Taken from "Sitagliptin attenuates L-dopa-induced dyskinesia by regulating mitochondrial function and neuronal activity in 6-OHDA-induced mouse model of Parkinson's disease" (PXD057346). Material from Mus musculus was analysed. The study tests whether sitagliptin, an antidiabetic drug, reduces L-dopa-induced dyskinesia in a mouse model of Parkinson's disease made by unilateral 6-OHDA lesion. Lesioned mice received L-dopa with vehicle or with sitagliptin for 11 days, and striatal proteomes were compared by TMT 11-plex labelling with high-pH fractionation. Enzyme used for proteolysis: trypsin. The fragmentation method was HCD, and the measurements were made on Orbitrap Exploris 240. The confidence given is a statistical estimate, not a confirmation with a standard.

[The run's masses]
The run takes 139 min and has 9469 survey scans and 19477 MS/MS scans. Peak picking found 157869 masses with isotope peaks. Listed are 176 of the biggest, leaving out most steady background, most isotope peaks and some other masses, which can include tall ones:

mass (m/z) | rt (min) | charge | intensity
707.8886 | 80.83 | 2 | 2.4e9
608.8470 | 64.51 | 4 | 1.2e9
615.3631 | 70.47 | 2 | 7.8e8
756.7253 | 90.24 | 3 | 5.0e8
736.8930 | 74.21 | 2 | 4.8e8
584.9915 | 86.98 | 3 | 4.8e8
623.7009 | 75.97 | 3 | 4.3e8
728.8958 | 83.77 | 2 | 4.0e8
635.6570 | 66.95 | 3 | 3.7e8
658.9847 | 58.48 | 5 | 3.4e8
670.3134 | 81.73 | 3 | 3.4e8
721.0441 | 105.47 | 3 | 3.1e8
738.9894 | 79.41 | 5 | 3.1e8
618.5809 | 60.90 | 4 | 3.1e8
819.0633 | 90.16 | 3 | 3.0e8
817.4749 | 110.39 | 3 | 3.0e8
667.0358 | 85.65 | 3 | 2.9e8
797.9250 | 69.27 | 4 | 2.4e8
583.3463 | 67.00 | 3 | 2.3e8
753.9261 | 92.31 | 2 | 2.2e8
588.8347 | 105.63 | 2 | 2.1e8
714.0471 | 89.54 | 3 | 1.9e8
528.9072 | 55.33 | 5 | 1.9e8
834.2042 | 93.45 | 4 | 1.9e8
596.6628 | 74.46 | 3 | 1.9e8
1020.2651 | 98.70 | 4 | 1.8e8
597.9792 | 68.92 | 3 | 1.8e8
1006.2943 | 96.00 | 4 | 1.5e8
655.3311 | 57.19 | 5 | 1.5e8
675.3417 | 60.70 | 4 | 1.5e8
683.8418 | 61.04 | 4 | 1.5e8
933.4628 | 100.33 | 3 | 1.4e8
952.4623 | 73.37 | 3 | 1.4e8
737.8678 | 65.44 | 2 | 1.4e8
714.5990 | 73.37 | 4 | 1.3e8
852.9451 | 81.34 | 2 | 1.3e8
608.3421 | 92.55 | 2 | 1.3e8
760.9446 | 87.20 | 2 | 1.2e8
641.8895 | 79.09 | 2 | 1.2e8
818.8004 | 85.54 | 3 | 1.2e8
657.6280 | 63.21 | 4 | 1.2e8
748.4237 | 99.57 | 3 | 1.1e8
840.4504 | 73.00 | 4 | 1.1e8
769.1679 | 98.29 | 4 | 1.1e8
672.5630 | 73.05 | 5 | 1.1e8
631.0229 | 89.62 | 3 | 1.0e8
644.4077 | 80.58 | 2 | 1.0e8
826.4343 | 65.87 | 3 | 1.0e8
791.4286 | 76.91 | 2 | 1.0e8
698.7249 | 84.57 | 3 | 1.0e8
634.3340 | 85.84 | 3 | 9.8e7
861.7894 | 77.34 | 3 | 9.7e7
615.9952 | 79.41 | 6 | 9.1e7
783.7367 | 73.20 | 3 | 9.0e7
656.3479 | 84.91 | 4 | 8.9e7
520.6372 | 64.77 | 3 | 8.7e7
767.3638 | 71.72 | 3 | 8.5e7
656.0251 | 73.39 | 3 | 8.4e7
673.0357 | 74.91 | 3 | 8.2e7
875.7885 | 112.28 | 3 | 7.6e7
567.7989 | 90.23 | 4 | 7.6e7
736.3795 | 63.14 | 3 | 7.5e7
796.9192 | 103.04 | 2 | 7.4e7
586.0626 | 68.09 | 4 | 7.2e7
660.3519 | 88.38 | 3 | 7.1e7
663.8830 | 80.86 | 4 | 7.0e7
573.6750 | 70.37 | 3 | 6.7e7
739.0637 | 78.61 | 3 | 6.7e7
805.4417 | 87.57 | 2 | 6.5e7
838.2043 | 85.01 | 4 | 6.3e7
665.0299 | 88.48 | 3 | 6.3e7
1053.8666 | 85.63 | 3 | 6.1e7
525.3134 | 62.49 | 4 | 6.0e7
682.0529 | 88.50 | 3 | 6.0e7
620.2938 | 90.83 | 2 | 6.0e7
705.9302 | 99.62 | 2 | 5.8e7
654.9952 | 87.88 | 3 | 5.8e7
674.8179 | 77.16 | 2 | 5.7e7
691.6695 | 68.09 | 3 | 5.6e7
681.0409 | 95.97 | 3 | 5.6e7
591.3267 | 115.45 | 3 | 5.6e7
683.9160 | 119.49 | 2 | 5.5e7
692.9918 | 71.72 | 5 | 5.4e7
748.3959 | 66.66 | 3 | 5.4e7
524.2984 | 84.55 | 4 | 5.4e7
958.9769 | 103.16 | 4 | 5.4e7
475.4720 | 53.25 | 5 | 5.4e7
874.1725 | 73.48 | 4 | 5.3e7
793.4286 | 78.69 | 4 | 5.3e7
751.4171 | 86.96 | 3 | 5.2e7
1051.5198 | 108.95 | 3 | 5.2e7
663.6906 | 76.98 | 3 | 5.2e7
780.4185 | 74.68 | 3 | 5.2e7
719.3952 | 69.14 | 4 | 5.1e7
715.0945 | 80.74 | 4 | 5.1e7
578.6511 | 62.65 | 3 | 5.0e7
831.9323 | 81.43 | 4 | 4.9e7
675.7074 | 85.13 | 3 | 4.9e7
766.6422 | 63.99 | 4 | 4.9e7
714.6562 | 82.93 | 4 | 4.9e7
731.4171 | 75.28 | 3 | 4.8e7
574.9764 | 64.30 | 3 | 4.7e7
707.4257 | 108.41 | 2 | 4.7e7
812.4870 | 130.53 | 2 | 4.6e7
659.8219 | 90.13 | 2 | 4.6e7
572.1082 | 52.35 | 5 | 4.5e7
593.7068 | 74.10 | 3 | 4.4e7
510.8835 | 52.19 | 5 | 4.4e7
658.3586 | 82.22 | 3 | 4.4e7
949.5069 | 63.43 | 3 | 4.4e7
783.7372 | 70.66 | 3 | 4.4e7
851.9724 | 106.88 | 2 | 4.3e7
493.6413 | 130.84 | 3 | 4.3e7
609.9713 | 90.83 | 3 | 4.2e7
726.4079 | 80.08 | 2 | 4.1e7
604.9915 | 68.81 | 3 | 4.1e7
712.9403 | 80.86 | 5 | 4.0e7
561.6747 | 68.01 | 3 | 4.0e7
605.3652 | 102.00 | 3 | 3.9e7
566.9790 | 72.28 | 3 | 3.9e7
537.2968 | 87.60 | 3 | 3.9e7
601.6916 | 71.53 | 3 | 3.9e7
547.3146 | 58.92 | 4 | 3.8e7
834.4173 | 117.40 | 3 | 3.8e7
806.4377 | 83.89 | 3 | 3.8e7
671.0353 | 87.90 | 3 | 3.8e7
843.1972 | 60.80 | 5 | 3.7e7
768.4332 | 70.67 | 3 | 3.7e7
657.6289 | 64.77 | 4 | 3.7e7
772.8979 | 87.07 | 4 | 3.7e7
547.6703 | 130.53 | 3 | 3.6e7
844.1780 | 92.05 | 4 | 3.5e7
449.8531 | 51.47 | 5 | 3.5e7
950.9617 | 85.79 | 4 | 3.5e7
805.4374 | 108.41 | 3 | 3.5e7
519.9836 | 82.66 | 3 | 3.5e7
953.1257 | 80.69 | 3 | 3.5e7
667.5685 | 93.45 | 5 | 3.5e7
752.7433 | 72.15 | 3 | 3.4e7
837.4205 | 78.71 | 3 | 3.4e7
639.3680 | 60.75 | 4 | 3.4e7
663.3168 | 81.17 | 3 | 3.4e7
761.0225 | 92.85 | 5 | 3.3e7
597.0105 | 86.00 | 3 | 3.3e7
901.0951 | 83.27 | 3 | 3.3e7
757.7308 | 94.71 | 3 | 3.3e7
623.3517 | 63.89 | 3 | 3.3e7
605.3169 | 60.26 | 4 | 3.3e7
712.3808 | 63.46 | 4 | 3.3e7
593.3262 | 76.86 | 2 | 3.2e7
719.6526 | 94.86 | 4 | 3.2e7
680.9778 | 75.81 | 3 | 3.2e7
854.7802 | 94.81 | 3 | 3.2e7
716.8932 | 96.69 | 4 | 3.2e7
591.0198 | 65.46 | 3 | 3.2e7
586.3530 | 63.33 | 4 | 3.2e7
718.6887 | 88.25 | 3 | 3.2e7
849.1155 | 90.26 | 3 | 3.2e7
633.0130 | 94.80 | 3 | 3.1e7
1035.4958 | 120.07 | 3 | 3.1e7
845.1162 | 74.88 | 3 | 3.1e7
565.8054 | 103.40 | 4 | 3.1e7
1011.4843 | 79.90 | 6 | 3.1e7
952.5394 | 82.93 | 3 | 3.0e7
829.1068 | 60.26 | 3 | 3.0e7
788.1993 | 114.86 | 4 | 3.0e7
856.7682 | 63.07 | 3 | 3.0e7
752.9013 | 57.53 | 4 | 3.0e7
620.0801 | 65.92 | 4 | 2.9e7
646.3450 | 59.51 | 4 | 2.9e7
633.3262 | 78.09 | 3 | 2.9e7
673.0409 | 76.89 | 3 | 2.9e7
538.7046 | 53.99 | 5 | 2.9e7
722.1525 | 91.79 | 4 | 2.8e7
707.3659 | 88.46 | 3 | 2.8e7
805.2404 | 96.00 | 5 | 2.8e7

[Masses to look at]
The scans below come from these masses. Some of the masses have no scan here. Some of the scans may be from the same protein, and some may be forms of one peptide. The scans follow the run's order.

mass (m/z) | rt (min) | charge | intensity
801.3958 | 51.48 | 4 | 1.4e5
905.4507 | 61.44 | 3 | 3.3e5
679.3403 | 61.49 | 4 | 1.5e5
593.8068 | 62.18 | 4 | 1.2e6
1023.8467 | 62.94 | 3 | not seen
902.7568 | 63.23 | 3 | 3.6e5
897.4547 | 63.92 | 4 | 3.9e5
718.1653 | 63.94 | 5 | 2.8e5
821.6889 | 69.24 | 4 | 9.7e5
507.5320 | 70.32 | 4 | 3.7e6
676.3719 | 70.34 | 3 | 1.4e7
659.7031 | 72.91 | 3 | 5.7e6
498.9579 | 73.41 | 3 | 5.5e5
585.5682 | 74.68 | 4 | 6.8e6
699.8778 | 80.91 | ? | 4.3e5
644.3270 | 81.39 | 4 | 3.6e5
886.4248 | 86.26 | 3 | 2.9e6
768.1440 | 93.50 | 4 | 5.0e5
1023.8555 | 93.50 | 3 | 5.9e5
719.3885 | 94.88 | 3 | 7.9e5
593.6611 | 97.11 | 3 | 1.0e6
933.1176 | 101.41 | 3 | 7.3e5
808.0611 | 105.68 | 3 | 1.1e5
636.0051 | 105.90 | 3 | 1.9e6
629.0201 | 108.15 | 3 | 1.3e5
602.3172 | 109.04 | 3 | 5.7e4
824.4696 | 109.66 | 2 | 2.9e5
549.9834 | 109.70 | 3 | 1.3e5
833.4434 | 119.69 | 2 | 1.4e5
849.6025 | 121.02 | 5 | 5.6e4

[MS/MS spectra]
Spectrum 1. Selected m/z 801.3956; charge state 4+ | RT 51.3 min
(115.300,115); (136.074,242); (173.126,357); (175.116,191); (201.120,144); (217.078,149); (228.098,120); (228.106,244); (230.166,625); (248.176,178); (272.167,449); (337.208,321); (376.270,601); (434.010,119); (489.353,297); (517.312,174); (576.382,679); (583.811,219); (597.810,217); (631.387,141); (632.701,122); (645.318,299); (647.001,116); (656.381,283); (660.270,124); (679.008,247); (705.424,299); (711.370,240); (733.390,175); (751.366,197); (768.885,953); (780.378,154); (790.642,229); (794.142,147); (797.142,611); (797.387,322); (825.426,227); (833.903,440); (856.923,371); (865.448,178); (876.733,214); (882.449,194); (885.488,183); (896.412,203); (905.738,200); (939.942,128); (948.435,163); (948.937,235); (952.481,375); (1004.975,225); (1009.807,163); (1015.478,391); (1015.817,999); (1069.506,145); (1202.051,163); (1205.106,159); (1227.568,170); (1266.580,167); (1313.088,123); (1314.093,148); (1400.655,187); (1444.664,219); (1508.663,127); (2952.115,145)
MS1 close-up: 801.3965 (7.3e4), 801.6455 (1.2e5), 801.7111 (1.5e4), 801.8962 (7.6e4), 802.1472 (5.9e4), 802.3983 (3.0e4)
Sequences that fit: {"[TMT6plex]-SSLRQTYELNDLNRDSESC[Carbamidomethyl]ESLK[TMT6plex]": "high"}
Protein: Phospholipid phosphatase-related protein type 4 (Plppr4, Q7TME0)
Peak labels: 136.074 imm(Y), 173.126 int(SL-CO), 201.120 int(SL), 217.078 int(SE), 230.166 cleaved tag, 337.208 b4^2, 376.270 y1, 489.353 y2, 517.312 b3, 576.382 y3, 597.810 b8^2, 656.381 b4-NH3, 679.008 b15^3, 705.424 y4, 711.370 b10^2, 768.885 b11^2, 797.142 p-NH3^4, 797.387 p-NH3^4 13C, 825.426 b12^2, 833.903 y12^2, 865.448 y5, 882.449 b13^2, 885.488 b6-NH3, 948.435 y14^2, 948.937 y14^2 13C, 952.481 y6, 1004.975 y15^2, 1069.506 y16^2, 1314.093 b20^2

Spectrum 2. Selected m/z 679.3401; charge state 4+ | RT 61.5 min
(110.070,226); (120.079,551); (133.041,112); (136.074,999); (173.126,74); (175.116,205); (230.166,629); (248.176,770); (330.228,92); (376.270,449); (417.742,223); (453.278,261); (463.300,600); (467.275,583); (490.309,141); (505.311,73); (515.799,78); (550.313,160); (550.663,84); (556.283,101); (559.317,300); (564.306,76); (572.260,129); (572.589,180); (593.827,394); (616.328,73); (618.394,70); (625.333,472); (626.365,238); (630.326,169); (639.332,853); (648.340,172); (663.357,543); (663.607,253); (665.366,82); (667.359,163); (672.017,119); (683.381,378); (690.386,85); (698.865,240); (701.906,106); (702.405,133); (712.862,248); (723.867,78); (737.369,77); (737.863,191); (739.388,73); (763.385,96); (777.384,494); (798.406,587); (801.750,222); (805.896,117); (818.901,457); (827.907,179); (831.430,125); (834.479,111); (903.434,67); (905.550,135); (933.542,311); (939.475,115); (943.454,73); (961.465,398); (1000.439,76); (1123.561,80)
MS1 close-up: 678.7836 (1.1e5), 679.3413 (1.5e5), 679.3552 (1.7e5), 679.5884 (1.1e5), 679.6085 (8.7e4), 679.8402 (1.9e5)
Sequences that fit: {"[TMT6plex]-K[TMT6plex]SC[Carbamidomethyl]VPSC[Carbamidomethyl]FETVYDGYSK[TMT6plex]": "high"}
Protein: Ly-6/neurotoxin-like protein 1 (Lynx1, P0DP60)
Peak labels: 120.079 imm(F), 133.041 imm(C(cam)), 136.074 imm(Y), 230.166 cleaved tag, 376.270 y1, 417.742 b3^2, 463.300 y2, 467.275 b4^2, 515.799 b5^2, 550.313 b6-H2O^2, 559.317 b6^2, 626.365 y3, 630.326 b7-H2O^2, 639.332 b7^2, 665.366 y4-H2O, 683.381 y4, 712.862 b8^2, 777.384 b9^2, 798.406 y5, 818.901 b10-H2O^2, 827.907 b10^2, 834.479 b3, 905.550 a4, 933.542 b4, 943.454 y6-H2O, 961.465 y6

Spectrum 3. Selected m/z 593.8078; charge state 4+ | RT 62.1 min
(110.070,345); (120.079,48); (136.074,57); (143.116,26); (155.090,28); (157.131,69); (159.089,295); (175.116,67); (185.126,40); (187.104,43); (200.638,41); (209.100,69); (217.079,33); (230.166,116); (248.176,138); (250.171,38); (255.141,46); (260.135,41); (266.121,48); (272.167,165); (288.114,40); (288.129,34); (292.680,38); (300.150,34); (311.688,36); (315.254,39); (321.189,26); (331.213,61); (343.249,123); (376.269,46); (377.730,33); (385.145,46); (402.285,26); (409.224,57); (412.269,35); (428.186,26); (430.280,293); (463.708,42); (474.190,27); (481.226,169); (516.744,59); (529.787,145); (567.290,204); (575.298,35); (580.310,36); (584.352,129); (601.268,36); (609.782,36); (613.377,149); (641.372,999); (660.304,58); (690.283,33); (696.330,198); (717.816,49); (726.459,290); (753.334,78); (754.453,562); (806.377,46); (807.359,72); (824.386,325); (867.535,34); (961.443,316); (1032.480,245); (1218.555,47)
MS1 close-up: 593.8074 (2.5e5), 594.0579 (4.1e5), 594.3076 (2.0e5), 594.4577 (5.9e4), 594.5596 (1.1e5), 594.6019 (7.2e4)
Sequences that fit: {"[TMT6plex]-LSPGGLLADTWAHQEGTHPR": "high"}
Protein: Serine/threonine-protein kinase TBK1 (Tbk1, Q9WUN2)
Peak labels: 110.070 imm(H), 157.131 int(LA-CO), 159.089 imm(W), 175.116 y1, 185.126 int(LA), 209.100 int(AH), 217.079 int(DT), 230.166 cleaved tag, 255.141 y2-NH3, 260.135 int(TW-CO), 266.121 int(HQ), 272.167 y2, 288.114 int(ADT), 288.129 int(TW), 300.150 int(LAD), 315.254 a1, 343.249 b1, 402.285 a2, 409.224 y3, 412.269 b2-H2O, 430.280 b2, 474.190 int(ADTW), 481.226 y8^2, 516.744 y9^2, 567.290 y5, 584.352 b4, 601.268 y10-NH3^2, 609.782 y10^2, 613.377 a5, 641.372 b5, 660.304 y11^2, 696.330 y6, 717.816 y12^2, 726.459 a6, 753.334 y13^2, 754.453 b6, 806.377 y7-H2O, 807.359 y7-NH3, 824.386 y7, 867.535 b7, 961.443 y8, 1032.480 y9, 1218.555 y10

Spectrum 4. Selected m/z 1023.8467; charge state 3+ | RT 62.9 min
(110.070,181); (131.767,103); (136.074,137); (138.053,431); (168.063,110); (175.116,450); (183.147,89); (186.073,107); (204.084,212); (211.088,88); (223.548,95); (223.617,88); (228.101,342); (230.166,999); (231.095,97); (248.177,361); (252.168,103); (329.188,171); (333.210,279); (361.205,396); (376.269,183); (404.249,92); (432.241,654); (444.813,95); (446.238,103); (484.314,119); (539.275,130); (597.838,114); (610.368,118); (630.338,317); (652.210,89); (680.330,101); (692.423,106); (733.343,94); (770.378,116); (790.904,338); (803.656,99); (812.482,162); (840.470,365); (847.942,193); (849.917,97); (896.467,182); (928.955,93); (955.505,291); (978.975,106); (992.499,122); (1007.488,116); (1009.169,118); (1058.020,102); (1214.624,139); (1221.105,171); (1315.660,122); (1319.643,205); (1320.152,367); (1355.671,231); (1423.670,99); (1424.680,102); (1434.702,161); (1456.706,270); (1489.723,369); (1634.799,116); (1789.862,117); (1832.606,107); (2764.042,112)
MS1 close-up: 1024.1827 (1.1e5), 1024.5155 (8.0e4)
Sequences that fit: {"[TMT6plex]-MAPTPIPTRSPSDSSTASTPIAEQIER": "fairly high"}
Protein: Drebrin (Dbn1, Q9QXS6)
Peak labels: 175.116 y1, 230.166 cleaved tag, 333.210 a1, 361.205 b1, 404.249 a2, 432.241 b2, 539.275 int(PIAEQ), 597.838 b9^2, 630.338 b4, 790.904 b13^2, 812.482 a6, 840.470 b6, 955.505 y8, 1007.488 y19-H2O^2, 1058.020 b19^2, 1214.624 y11, 1315.660 y12, 1319.643 y25^2, 1320.152 y25^2 13C, 1489.723 y14

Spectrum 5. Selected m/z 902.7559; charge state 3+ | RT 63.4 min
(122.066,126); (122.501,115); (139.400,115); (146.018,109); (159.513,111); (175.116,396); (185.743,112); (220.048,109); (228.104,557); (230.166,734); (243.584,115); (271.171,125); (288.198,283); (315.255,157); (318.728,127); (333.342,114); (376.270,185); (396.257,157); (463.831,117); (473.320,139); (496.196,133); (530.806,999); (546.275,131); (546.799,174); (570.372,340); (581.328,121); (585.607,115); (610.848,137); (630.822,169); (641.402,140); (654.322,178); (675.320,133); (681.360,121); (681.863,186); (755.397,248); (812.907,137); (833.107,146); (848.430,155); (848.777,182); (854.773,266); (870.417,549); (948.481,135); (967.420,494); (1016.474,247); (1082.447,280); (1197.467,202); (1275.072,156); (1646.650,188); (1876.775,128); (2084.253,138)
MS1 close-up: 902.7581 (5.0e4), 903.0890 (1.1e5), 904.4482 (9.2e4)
Sequences that fit: {"[TMT6plex]-FK[TMT6plex]GPGDTSNFDDYEEEEIR": "high"}
Protein: cAMP-dependent protein kinase catalytic subunit alpha (Prkaca, P05132)
Peak labels: 175.116 y1, 230.166 cleaved tag, 271.171 y2-NH3, 288.198 y2, 396.257 b3^2, 530.806 b6^2, 546.275 y4, 581.328 b7^2, 675.320 y5, 681.863 b9^2, 755.397 b10^2, 812.907 b11^2, 870.417 b12^2, 967.420 y7, 1016.474 b14^2, 1082.447 y8, 1197.467 y9, 1646.650 y13

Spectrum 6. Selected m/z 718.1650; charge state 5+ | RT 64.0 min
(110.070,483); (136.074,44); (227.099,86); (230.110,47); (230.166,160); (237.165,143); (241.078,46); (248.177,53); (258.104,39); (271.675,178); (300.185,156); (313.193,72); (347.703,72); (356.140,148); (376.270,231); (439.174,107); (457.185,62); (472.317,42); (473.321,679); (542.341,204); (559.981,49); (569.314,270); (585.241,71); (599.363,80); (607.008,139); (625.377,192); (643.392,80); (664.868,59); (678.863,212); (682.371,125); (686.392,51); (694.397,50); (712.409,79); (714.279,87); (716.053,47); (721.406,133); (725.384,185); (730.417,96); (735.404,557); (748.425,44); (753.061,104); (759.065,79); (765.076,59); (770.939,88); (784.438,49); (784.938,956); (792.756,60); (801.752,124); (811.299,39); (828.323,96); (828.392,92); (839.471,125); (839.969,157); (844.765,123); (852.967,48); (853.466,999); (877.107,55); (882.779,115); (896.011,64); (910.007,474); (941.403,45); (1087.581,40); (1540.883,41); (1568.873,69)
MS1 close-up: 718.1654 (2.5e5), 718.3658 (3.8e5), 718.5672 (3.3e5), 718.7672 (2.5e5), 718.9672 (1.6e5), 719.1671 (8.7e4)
Sequences that fit: {"[TMT6plex]-VSIQSRPGSSQLVHIPEETQENISTS[Phospho]PK[TMT6plex]": "high"}
Protein: Phospholipid phosphatase-related protein type 4 (Plppr4, Q7TME0)
Peak labels: 110.070 imm(H), 227.099 int(PE), 230.110 int(TQ), 230.166 cleaved tag, 237.165 y2^2, 258.104 int(QE), 271.675 y3-H3PO4^2, 356.140 int(PEE), 376.270 y1, 457.185 int(PEET), 473.321 y2, 542.341 y3-H3PO4, 569.314 b14^3, 585.241 int(PEETQ), 607.008 b15^3, 643.392 y4-H3PO4, 678.863 b11^2, 682.371 b17^3, 714.279 int(PEETQE), 725.384 b18^3, 730.417 y5-H3PO4, 735.404 b12^2, 759.065 b19^3, 784.938 b13^2, 801.752 b20^3, 828.392 y5, 844.765 b21^3, 853.466 b14^2, 882.779 b22^3, 910.007 b15^2, 1087.581 b18^2, 1540.883 a13, 1568.873 b13

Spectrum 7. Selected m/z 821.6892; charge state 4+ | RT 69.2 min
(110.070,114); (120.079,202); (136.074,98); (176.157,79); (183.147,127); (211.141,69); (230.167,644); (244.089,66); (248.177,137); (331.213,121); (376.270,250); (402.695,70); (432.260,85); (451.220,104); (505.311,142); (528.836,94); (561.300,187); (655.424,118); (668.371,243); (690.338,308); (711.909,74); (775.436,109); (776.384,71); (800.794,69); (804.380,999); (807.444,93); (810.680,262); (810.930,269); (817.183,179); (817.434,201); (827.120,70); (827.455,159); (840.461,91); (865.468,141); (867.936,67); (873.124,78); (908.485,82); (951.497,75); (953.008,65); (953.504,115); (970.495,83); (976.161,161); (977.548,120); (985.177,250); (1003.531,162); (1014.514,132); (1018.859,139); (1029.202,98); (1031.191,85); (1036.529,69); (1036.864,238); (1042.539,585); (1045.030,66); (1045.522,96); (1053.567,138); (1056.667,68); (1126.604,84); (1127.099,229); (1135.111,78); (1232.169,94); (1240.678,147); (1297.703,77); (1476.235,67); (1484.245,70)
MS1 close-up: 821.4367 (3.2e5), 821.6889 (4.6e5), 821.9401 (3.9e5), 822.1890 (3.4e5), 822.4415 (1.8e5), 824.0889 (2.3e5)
Sequences that fit: {"[TMT6plex]-TTEENPIFVTSREQLNTVGLRYEK[TMT6plex] as its M+1 isotope": "very low", "[TMT6plex]-TTEENPIFVTSREQLN[Deamidated]TVGLRYEK[TMT6plex]": "very low"}
Protein: Serine/threonine-protein kinase TBK1 (Tbk1, Q9WUN2), if the peptide is right
Peak labels for the leading candidate: 120.079 imm(F), 136.074 imm(Y), 230.167 cleaved tag, 331.213 b1, 376.270 y1, 432.260 b2, 505.311 y2, 561.300 b3, 668.371 y3, 690.338 b4, 775.436 y11^2, 776.384 a5, 804.380 b5, 807.444 y4-NH3, 817.183 p-NH3^4, 817.434 p-NH3^4 13C, 827.120 y19^3, 827.455 y19^3 13C, 953.008 y14-NH3^2, 953.504 y14-NH3^2 13C, 977.548 y6-NH3, 1003.531 y15-NH3^2, 1014.514 b7, 1045.030 b16^2, 1126.604 y17-NH3^2, 1127.099 y17-NH3^2 13C, 1135.111 y17^2

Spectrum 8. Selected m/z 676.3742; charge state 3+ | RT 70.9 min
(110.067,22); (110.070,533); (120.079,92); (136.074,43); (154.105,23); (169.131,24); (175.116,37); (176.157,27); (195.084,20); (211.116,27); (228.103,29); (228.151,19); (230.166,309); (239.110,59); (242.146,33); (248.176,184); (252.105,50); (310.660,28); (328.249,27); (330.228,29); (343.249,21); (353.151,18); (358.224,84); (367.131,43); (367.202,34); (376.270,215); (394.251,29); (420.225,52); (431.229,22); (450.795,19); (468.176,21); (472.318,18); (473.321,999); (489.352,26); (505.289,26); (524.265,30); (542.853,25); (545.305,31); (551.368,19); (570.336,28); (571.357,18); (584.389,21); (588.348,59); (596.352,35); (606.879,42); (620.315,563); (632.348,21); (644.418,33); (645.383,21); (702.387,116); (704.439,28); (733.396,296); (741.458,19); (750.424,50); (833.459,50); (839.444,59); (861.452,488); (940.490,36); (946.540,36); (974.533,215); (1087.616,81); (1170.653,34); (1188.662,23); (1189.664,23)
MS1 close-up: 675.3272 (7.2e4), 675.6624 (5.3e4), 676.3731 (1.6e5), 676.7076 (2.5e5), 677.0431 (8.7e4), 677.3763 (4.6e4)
Sequences that fit: {"[TMT6plex]-QFDIQLLTHNDPK[TMT6plex]": "high"}
Protein: Glutamate--cysteine ligase regulatory subunit (Gclm, O09172)
Peak labels: 110.070 imm(H), 120.079 imm(F), 211.116 int(TH-CO), 230.166 cleaved tag, 239.110 int(TH), 242.146 int(IQ), 252.105 int(HN), 330.228 a1, 353.151 int(THN), 358.224 b1, 367.131 int(HND), 376.270 y1, 420.225 y5^2, 468.176 int(THND), 473.321 y2, 505.289 b2, 570.336 y3-H2O, 588.348 y3, 620.315 b3, 702.387 y4, 733.396 b4, 833.459 a5, 839.444 y5, 861.452 b5, 940.490 y6, 946.540 a6, 974.533 b6, 1087.616 b7, 1170.653 b8-H2O, 1188.662 b8, 1189.664 b8 13C

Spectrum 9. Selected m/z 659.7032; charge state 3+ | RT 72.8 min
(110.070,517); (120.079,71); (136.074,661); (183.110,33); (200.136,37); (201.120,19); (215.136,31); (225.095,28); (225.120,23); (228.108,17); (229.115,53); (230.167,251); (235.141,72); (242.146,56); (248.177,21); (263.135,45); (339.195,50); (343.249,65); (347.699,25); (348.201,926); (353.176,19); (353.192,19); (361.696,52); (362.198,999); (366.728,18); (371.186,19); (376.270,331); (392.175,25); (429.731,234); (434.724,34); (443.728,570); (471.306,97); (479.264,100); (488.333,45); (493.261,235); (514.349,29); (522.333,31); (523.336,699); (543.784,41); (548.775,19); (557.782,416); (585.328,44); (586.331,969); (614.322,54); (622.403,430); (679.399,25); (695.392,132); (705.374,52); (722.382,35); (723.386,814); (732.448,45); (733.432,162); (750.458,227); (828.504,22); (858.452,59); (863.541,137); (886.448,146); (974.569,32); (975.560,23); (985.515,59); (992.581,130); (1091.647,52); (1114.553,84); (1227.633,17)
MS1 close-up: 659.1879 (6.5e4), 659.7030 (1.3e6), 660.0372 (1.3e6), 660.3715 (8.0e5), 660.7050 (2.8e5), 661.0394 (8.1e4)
Sequences that fit: {"[TMT6plex]-LQDHYVELQVFK[TMT6plex]": "high"}
Protein: Cell surface glycoprotein MUC18 (Mcam, Q8R2Y2)
Peak labels: 110.070 imm(H), 120.079 imm(F), 136.074 imm(Y), 201.120 int(VE-CO), 229.115 int(VE), 230.167 cleaved tag, 235.141 int(YV-CO), 242.146 int(LQ), 263.135 int(YV), 343.249 b1, 353.176 int(ELQ-H2O), 353.192 b4-H2O^2, 362.198 b4^2, 371.186 int(ELQ), 376.270 y1, 392.175 int(YVE), 434.724 b5-H2O^2, 443.728 b5^2, 471.306 b2, 493.261 b6^2, 523.336 y2, 548.775 b7-H2O^2, 557.782 b7^2, 586.331 b3, 614.322 b8^2, 622.403 y3, 695.392 a4, 705.374 b4-H2O, 723.386 b4, 732.448 y4-H2O, 733.432 y4-NH3, 750.458 y4, 858.452 a5, 863.541 y5, 886.448 b5, 974.569 y6-H2O, 975.560 y6-NH3, 985.515 b6, 992.581 y6, 1091.647 y7, 1114.553 b7, 1227.633 b8

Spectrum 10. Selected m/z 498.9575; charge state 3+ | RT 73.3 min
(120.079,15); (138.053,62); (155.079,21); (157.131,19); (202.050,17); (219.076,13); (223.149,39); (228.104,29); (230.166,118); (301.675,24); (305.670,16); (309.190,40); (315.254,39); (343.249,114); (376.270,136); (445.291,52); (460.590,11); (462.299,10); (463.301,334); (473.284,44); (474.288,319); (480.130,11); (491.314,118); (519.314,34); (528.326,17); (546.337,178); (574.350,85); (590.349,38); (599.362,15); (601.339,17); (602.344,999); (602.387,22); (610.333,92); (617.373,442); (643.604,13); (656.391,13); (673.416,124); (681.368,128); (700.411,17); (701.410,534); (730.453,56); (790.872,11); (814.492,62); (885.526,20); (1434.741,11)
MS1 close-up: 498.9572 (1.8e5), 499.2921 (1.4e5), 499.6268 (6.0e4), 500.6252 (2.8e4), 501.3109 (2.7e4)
Sequences that fit: {"[TMT6plex]-IMQVIAM[Oxidation]SK[TMT6plex]": "high"}
Protein: Phospholipid phosphatase-related protein type 4 (Plppr4, Q7TME0)
Peak labels: 219.076 int(AM[Oxidation]), 223.149 y2-H2O^2, 230.166 cleaved tag, 305.670 y3^2, 315.254 a1, 343.249 b1, 376.270 y1, 445.291 y2-H2O, 463.301 y2, 474.288 b2, 546.337 y3-CH4SO, 574.350 a3, 602.344 b3, 610.333 y3, 617.373 y4-CH4SO, 673.416 a4, 681.368 y4, 701.410 b4, 730.453 y5-CH4SO, 814.492 b5, 885.526 b6

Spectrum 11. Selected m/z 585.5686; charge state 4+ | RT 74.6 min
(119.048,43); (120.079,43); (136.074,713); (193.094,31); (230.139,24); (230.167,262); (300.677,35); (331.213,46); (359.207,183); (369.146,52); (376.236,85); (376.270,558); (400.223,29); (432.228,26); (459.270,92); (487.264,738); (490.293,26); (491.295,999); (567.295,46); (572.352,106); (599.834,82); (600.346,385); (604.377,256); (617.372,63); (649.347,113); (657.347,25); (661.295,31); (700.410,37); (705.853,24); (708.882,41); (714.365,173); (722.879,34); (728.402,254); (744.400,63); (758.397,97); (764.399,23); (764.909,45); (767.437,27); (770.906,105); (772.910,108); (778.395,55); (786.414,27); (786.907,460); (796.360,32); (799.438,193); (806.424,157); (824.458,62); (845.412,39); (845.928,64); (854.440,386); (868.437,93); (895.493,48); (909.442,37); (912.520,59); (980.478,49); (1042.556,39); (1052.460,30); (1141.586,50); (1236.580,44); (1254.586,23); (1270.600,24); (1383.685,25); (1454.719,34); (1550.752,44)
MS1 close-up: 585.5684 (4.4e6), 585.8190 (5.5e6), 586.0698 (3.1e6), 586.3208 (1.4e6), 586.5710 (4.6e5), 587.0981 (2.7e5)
Sequences that fit: {"[TMT6plex]-EQLQALNDRFAGYIDK[TMT6plex]": "high"}
Protein: Neurofilament heavy polypeptide (Nefh, P19246)
Peak labels: 120.079 imm(F), 136.074 imm(Y), 230.167 cleaved tag, 331.213 a1, 359.207 b1, 376.270 y1, 400.223 y8^3, 432.228 int(RFAG), 459.270 a2, 487.264 b2, 491.295 y2, 572.352 a3, 599.834 y8^2, 600.346 b3, 604.377 y3, 649.347 b9^2, 657.347 y9^2, 700.410 a4, 705.853 y10-NH3^2, 714.365 y10^2, 722.879 b10^2, 728.402 b4, 758.397 b11^2, 767.437 y4, 770.906 y11^2, 778.395 b12-NH3^2, 786.907 b12^2, 799.438 b5, 806.424 y12^2, 824.458 y5, 868.437 b13^2, 895.493 y6, 912.520 b6, 1042.556 y7, 1141.586 b8

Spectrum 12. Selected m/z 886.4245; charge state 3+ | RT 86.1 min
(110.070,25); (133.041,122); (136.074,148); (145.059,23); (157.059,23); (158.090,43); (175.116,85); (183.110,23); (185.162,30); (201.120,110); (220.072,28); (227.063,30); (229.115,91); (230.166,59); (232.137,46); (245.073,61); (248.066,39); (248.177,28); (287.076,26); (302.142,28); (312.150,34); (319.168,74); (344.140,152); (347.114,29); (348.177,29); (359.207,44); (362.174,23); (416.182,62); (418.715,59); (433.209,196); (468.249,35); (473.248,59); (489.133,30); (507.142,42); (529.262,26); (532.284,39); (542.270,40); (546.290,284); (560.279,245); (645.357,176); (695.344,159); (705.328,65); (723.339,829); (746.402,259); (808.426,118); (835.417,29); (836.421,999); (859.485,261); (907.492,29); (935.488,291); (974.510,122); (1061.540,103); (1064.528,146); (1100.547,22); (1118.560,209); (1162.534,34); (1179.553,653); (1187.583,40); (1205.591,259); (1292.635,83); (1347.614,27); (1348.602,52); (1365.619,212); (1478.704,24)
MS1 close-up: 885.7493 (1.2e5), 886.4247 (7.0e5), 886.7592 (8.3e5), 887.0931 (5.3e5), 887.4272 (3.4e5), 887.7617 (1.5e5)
Sequences that fit: {"[TMT6plex]-ENSYIVEDIC[Carbamidomethyl]SGSDLTVINSGR": "high"}
Protein: Phospholipid phosphatase-related protein type 4 (Plppr4, Q7TME0)
Peak labels: 133.041 imm(C(cam)), 136.074 imm(Y), 145.059 int(SG), 158.090 y1-NH3, 175.116 y1, 183.110 int(TV-H2O), 201.120 int(TV), 220.072 int(C[Carbamidomethyl]S-CO), 227.063 int(ED-H2O), 229.115 int(VE), 230.166 cleaved tag, 232.137 y2, 245.073 int(ED), 248.066 int(C[Carbamidomethyl]S), 302.142 y3-NH3, 319.168 y3, 344.140 int(VED), 347.114 int(SGSD), 359.207 b1, 416.182 y4-NH3, 433.209 y4, 473.248 b2, 529.262 y5-NH3, 532.284 a3, 542.270 b3-H2O, 546.290 y5, 560.279 b3, 645.357 y6, 695.344 a4, 705.328 b4-H2O, 723.339 b4, 746.402 y7, 808.426 a5, 836.421 b5, 859.485 y8, 907.492 a6, 935.488 b6, 974.510 y9, 1061.540 y10, 1064.528 b7, 1100.547 y11-H2O, 1118.560 y11, 1162.534 b8-NH3, 1179.553 b8, 1187.583 y12-H2O, 1205.591 y12, 1292.635 b9, 1347.614 y13-H2O, 1348.602 y13-NH3, 1365.619 y13, 1478.704 y14

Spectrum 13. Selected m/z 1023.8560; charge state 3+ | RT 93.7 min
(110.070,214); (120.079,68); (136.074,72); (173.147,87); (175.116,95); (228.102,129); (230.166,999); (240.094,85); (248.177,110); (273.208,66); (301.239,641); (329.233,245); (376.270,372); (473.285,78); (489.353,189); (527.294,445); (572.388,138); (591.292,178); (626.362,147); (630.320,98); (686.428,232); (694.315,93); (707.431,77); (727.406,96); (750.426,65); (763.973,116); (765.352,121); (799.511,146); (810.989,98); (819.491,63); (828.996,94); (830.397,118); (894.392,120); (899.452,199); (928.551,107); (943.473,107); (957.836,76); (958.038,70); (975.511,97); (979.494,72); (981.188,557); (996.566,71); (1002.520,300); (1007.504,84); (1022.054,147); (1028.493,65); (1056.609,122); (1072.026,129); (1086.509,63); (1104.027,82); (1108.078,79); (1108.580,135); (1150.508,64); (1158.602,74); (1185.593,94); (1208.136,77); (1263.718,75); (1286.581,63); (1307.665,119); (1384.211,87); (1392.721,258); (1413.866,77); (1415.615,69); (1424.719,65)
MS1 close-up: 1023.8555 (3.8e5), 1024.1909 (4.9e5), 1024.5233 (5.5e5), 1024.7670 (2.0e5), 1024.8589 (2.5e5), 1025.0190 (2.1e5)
Sequences that fit: {"[TMT6plex]-VM[Oxidation]DVTGDEEEEIK[TMT6plex]QEINM[Oxidation]LK[TMT6plex]": "fairly high"}
Protein: Traf2 and NCK-interacting protein kinase (Tnik, P83510)
Peak labels: 230.166 cleaved tag, 301.239 a1, 329.233 b1, 376.270 y1, 489.353 y2, 527.294 b3-CH4SO, 572.388 y3-CH4SO, 591.292 b3, 626.362 b4-CH4SO, 686.428 y4-CH4SO, 727.406 b5-CH4SO, 750.426 y4, 799.511 y5-CH4SO, 899.452 b7-CH4SO, 928.551 y6-CH4SO, 1002.520 p-CH4SO^3, 1028.493 b8-CH4SO, 1056.609 y7-CH4SO, 1104.027 b15^2, 1286.581 b10-CH4SO, 1413.866 y8-CH4SO, 1415.615 b11-CH4SO

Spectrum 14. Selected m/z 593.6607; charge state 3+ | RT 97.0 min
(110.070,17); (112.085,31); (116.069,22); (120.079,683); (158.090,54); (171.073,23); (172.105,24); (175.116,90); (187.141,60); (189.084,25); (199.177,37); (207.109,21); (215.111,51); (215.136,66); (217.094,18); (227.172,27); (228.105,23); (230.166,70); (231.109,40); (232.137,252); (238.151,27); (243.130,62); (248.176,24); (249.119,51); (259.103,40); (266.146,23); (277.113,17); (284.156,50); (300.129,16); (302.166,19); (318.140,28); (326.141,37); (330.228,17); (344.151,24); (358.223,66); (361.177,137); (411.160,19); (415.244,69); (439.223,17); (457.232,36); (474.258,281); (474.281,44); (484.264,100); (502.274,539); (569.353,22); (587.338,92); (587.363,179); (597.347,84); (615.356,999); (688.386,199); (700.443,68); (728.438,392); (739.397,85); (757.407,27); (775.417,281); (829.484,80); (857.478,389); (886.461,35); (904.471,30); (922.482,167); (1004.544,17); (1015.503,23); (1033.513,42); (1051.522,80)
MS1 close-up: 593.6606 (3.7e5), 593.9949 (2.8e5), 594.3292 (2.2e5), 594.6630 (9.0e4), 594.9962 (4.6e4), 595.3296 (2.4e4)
Sequences that fit: {"[TMT6plex]-QGSLIEFSTILEGR": "high"}
Protein: Wolframin (Wfs1, P56695)
Peak labels: 112.085 imm(R-NH3), 120.079 imm(F), 158.090 y1-NH3, 171.073 int(ST-H2O), 175.116 y1, 187.141 int(TI-CO), 189.084 int(ST), 199.177 int(LI-CO), 215.111 y2-NH3, 215.136 int(TI), 227.172 int(LI), 230.166 cleaved tag, 232.137 y2, 243.130 int(IE), 249.119 int(EF-CO), 259.103 int(EF-H2O), 277.113 int(EF), 284.156 int(STI-H2O), 302.166 int(STI), 330.228 a1, 344.151 y3-NH3, 358.223 b1, 361.177 y3, 415.244 b2, 457.232 y4-NH3, 474.258 y4, 474.281 a3, 484.264 b3-H2O, 502.274 b3, 587.338 y5, 587.363 a4, 597.347 b4-H2O, 615.356 b4, 688.386 y6, 700.443 a5, 728.438 b5, 757.407 y7-H2O, 775.417 y7, 829.484 a6, 857.478 b6, 904.471 y8-H2O, 922.482 y8, 1004.544 b7, 1033.513 y9-H2O, 1051.522 y9

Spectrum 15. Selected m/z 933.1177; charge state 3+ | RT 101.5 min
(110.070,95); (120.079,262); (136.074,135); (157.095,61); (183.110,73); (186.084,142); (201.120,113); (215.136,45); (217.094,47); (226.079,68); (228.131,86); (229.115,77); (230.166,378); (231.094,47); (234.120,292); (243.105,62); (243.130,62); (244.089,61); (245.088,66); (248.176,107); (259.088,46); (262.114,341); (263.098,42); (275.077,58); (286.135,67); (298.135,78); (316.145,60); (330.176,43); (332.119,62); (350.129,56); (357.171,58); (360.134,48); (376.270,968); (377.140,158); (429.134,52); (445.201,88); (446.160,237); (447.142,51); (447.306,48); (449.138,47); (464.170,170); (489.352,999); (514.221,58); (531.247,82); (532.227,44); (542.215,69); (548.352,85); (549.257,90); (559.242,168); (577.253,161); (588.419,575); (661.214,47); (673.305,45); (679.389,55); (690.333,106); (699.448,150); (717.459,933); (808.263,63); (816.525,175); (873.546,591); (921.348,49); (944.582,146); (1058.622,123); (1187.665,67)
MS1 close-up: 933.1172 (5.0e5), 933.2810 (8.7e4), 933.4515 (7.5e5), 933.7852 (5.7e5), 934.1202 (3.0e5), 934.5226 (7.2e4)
Sequences that fit: unassigned

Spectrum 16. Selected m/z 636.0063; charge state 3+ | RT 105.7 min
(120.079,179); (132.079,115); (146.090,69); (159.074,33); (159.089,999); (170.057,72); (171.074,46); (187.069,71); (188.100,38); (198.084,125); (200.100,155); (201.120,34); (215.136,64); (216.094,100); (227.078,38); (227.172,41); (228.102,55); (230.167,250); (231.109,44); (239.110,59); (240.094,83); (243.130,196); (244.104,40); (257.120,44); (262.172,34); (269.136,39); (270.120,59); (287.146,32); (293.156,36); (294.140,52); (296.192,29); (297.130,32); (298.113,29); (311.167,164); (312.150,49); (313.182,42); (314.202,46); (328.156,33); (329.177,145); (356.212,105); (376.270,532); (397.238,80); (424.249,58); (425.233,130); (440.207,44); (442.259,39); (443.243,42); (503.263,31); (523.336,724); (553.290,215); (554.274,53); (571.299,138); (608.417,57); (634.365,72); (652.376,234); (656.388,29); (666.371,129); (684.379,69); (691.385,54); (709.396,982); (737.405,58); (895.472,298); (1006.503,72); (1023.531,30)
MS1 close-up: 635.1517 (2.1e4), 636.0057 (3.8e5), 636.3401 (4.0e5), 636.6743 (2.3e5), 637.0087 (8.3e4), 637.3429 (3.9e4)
Sequences that fit: {"QSILELAQQWGEFK[TMT6plex]": "high"}
Protein: Branched-chain-amino-acid aminotransferase, cytosolic (Bcat1, P24288)
Peak labels: 120.079 imm(F), 159.074 int(GE-CO), 159.089 imm(W), 187.069 int(GE), 188.100 a2, 198.084 b2-H2O, 200.100 int(AQ), 201.120 int(SI), 215.136 int(LE-CO), 216.094 b2, 227.172 int(IL), 230.167 cleaved tag, 243.130 int(LE), 244.104 int(WG), 257.120 int(QQ), 262.172 y2^2, 296.192 int(SIL-H2O), 311.167 b3-H2O, 312.150 b3-NH3, 313.182 int(LAQ), 314.202 int(SIL), 328.156 int(AQQ), 329.177 b3, 356.212 int(ILE), 376.270 y1, 424.249 b4-H2O, 425.233 b4-NH3, 442.259 b4, 443.243 int(SILE), 503.263 y6-H2O^2, 523.336 y2, 553.290 b5-H2O, 554.274 b5-NH3, 571.299 b5, 634.365 y3-H2O, 652.376 y3, 656.388 a6, 666.371 b6-H2O, 684.379 b6, 691.385 y4-H2O, 709.396 y4, 737.405 b7-H2O, 895.472 y5, 1006.503 y6-NH3, 1023.531 y6

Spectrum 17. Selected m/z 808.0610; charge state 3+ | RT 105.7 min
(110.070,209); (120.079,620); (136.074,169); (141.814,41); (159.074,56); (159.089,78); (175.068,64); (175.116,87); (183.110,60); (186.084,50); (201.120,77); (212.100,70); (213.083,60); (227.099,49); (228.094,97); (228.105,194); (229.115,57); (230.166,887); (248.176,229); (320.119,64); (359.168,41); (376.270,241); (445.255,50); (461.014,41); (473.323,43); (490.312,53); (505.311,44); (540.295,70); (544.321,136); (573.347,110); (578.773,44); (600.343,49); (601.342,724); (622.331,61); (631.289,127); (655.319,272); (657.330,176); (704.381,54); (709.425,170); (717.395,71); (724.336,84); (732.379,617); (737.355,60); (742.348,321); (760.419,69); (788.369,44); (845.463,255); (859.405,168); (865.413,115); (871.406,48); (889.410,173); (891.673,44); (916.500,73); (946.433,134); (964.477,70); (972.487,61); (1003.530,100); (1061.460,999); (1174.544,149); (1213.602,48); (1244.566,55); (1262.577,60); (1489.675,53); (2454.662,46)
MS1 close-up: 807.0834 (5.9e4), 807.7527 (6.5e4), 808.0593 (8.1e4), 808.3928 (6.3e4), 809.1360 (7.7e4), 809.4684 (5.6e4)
Sequences that fit: no peptide assigned

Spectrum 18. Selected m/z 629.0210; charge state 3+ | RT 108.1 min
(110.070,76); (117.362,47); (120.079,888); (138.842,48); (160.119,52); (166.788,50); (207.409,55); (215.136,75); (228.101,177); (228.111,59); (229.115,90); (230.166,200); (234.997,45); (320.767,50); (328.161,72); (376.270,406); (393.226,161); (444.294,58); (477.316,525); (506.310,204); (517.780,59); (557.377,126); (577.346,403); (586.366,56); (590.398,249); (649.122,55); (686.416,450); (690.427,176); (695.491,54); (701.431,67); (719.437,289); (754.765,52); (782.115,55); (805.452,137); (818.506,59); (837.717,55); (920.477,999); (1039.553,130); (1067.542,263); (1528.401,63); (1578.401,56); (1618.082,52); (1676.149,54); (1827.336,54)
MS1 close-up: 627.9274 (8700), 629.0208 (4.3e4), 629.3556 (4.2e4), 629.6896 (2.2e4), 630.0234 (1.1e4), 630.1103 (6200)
Sequences that fit: {"[TMT6plex]-YIALDDFVELTK[TMT6plex]": "high"}
Protein: Wolframin (Wfs1, P56695)
Peak labels: 120.079 imm(F), 215.136 int(LT), 229.115 int(LD), 230.166 cleaved tag, 376.270 y1, 393.226 b1, 477.316 y2, 506.310 b2, 577.346 b3, 590.398 y3, 690.427 b4, 701.431 y4-H2O, 719.437 y4, 805.452 b5, 818.506 y5, 920.477 b6, 1039.553 a7, 1067.542 b7

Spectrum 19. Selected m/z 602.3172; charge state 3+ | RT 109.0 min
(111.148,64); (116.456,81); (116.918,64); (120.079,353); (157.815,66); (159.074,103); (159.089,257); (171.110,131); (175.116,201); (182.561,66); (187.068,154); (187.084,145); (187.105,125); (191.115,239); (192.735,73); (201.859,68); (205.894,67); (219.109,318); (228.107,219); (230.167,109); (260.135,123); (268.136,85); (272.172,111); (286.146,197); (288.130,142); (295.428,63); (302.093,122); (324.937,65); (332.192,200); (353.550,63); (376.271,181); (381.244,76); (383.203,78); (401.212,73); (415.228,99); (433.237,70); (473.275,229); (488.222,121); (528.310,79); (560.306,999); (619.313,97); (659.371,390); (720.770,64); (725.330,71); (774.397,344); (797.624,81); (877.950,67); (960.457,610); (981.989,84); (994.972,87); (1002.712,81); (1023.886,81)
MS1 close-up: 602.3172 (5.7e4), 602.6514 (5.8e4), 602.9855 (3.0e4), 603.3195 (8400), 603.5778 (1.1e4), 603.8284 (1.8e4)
Sequences that fit: none found

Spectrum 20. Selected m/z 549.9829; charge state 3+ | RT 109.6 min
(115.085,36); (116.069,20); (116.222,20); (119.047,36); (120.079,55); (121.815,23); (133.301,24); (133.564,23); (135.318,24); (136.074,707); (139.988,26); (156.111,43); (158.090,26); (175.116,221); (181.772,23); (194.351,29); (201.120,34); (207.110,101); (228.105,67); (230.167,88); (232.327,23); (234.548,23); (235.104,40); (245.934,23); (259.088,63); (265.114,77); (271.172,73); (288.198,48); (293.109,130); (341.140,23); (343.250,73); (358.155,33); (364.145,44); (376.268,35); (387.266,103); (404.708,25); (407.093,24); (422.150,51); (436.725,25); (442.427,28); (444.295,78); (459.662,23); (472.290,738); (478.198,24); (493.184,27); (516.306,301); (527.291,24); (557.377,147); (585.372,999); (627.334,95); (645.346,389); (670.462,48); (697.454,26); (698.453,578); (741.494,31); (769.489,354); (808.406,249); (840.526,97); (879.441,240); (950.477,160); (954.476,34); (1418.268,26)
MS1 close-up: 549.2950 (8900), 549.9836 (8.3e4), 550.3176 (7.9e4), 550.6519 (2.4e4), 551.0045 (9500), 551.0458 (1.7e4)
Sequences that fit: {"[TMT6plex]-LELLAAYEEVIR": "high"}
Protein: Drebrin (Dbn1, Q9QXS6)
Peak labels: 136.074 imm(Y), 158.090 y1-NH3, 175.116 y1, 207.110 int(AY-CO), 230.167 cleaved tag, 235.104 int(AY), 259.088 int(EE), 265.114 int(YE-CO), 271.172 y2-NH3, 288.198 y2, 293.109 int(YE), 343.250 b1, 358.155 int(EEV), 364.145 int(AYE), 387.266 y3, 404.708 y6^2, 422.150 int(YEE), 444.295 a2, 472.290 b2, 493.184 int(AYEE), 516.306 y4, 557.377 a3, 585.372 b3, 627.334 y5-H2O, 645.346 y5, 670.462 a4, 698.453 b4, 741.494 a5, 769.489 b5, 808.406 y6, 840.526 b6, 879.441 y7, 950.477 y8

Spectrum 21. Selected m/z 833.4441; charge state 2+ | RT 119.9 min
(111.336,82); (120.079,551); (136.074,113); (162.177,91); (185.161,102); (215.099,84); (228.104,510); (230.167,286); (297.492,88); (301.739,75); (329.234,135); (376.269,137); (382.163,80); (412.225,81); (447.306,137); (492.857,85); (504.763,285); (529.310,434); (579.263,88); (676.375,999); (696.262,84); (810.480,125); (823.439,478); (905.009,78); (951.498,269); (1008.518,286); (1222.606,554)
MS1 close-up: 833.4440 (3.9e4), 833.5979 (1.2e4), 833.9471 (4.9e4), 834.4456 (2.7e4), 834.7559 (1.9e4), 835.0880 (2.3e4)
Sequences that fit: {"[TMT6plex]-VAEFFQGVDVIVN": "high"}
Protein: Drebrin (Dbn1, Q9QXS6)
Peak labels: 120.079 imm(F), 215.099 y2-NH3, 230.167 cleaved tag, 329.234 b1, 529.310 b3, 676.375 b4, 823.439 b5, 951.498 b6, 1008.518 b7, 1222.606 b9

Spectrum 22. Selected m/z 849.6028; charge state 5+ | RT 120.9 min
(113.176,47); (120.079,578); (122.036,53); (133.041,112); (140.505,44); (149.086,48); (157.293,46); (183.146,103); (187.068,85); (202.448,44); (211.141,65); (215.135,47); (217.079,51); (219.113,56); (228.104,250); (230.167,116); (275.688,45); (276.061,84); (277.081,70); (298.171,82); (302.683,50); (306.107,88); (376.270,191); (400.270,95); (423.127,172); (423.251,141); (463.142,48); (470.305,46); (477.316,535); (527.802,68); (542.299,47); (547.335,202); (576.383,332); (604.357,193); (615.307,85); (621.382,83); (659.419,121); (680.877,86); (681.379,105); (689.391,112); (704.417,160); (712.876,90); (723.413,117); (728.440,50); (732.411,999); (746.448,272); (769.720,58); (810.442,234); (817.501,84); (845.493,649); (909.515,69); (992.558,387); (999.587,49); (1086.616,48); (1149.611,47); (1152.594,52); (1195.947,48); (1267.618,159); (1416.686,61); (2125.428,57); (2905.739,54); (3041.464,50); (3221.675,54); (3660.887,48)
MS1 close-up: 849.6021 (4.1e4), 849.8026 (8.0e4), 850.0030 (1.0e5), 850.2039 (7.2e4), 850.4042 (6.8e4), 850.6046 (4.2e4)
Sequences that fit: no reliable match

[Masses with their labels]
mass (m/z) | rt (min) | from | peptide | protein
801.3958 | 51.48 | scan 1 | [TMT6plex]-SSLRQTYELNDLNRDSESC[Carbamidomethyl]ESLK[TMT6plex] | Plppr4
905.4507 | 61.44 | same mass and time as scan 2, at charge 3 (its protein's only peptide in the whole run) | [TMT6plex]-K[TMT6plex]SC[Carbamidomethyl]VPSC[Carbamidomethyl]FETVYDGYSK[TMT6plex] | Lynx1 (rests on one peptide)
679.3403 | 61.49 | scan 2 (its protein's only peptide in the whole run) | [TMT6plex]-K[TMT6plex]SC[Carbamidomethyl]VPSC[Carbamidomethyl]FETVYDGYSK[TMT6plex] | Lynx1 (rests on one peptide)
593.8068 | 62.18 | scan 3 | [TMT6plex]-LSPGGLLADTWAHQEGTHPR | Tbk1
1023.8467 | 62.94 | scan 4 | [TMT6plex]-MAPTPIPTRSPSDSSTASTPIAEQIER | Dbn1
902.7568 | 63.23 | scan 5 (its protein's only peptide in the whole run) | [TMT6plex]-FK[TMT6plex]GPGDTSNFDDYEEEEIR | Prkaca (rests on one peptide)
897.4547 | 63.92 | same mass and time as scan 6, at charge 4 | [TMT6plex]-VSIQSRPGSSQLVHIPEETQENISTS[Phospho]PK[TMT6plex] | Plppr4
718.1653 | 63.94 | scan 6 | [TMT6plex]-VSIQSRPGSSQLVHIPEETQENISTS[Phospho]PK[TMT6plex] | Plppr4
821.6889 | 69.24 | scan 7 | [TMT6plex]-TTEENPIFVTSREQLNTVGLRYEK[TMT6plex] as its M+1 isotope (only a guess) | Tbk1, if the peptide is right
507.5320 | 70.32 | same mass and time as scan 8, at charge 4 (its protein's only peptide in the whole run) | [TMT6plex]-QFDIQLLTHNDPK[TMT6plex] | Gclm (rests on one peptide)
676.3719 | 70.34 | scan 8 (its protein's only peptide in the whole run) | [TMT6plex]-QFDIQLLTHNDPK[TMT6plex] | Gclm (rests on one peptide)
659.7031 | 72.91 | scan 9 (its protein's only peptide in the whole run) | [TMT6plex]-LQDHYVELQVFK[TMT6plex] | Mcam (rests on one peptide)
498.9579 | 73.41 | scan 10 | [TMT6plex]-IMQVIAM[Oxidation]SK[TMT6plex] | Plppr4
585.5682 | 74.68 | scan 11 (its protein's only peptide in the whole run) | [TMT6plex]-EQLQALNDRFAGYIDK[TMT6plex] | Nefh (rests on one peptide)
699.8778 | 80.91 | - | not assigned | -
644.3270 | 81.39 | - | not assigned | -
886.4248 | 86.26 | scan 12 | [TMT6plex]-ENSYIVEDIC[Carbamidomethyl]SGSDLTVINSGR | Plppr4
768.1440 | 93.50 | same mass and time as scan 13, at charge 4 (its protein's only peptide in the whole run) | [TMT6plex]-VM[Oxidation]DVTGDEEEEIK[TMT6plex]QEINM[Oxidation]LK[TMT6plex] | Tnik (rests on one peptide)
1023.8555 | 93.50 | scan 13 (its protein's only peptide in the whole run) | [TMT6plex]-VM[Oxidation]DVTGDEEEEIK[TMT6plex]QEINM[Oxidation]LK[TMT6plex] | Tnik (rests on one peptide)
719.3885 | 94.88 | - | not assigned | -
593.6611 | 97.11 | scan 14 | [TMT6plex]-QGSLIEFSTILEGR | Wfs1
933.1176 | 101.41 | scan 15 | not assigned | -
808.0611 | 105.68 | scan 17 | not assigned | -
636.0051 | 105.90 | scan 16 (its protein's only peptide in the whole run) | QSILELAQQWGEFK[TMT6plex] | Bcat1 (rests on one peptide)
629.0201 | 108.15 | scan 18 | [TMT6plex]-YIALDDFVELTK[TMT6plex] | Wfs1
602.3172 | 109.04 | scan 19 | not assigned | -
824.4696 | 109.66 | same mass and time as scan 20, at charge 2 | [TMT6plex]-LELLAAYEEVIR | Dbn1
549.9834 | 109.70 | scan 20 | [TMT6plex]-LELLAAYEEVIR | Dbn1
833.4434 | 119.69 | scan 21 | [TMT6plex]-VAEFFQGVDVIVN | Dbn1
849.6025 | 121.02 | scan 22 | not assigned | -

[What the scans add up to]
- Scans 1, 6, 10 and 12: 4 peptides of Phospholipid phosphatase-related protein type 4 (Plppr4, Q7TME0). These scans cover residues 225-246, 524-551, 578-586 and 658-680 of its 766 residues.
- Scans 4, 20 and 21: 3 peptides of Drebrin (Dbn1, Q9QXS6). These scans cover residues 11-22, 105-117 and 376-402 of its 706 residues.
- Scans 14 and 18: 2 peptides of Wolframin (Wfs1, P56695). These scans cover residues 242-253 and 819-832 of its 890 residues.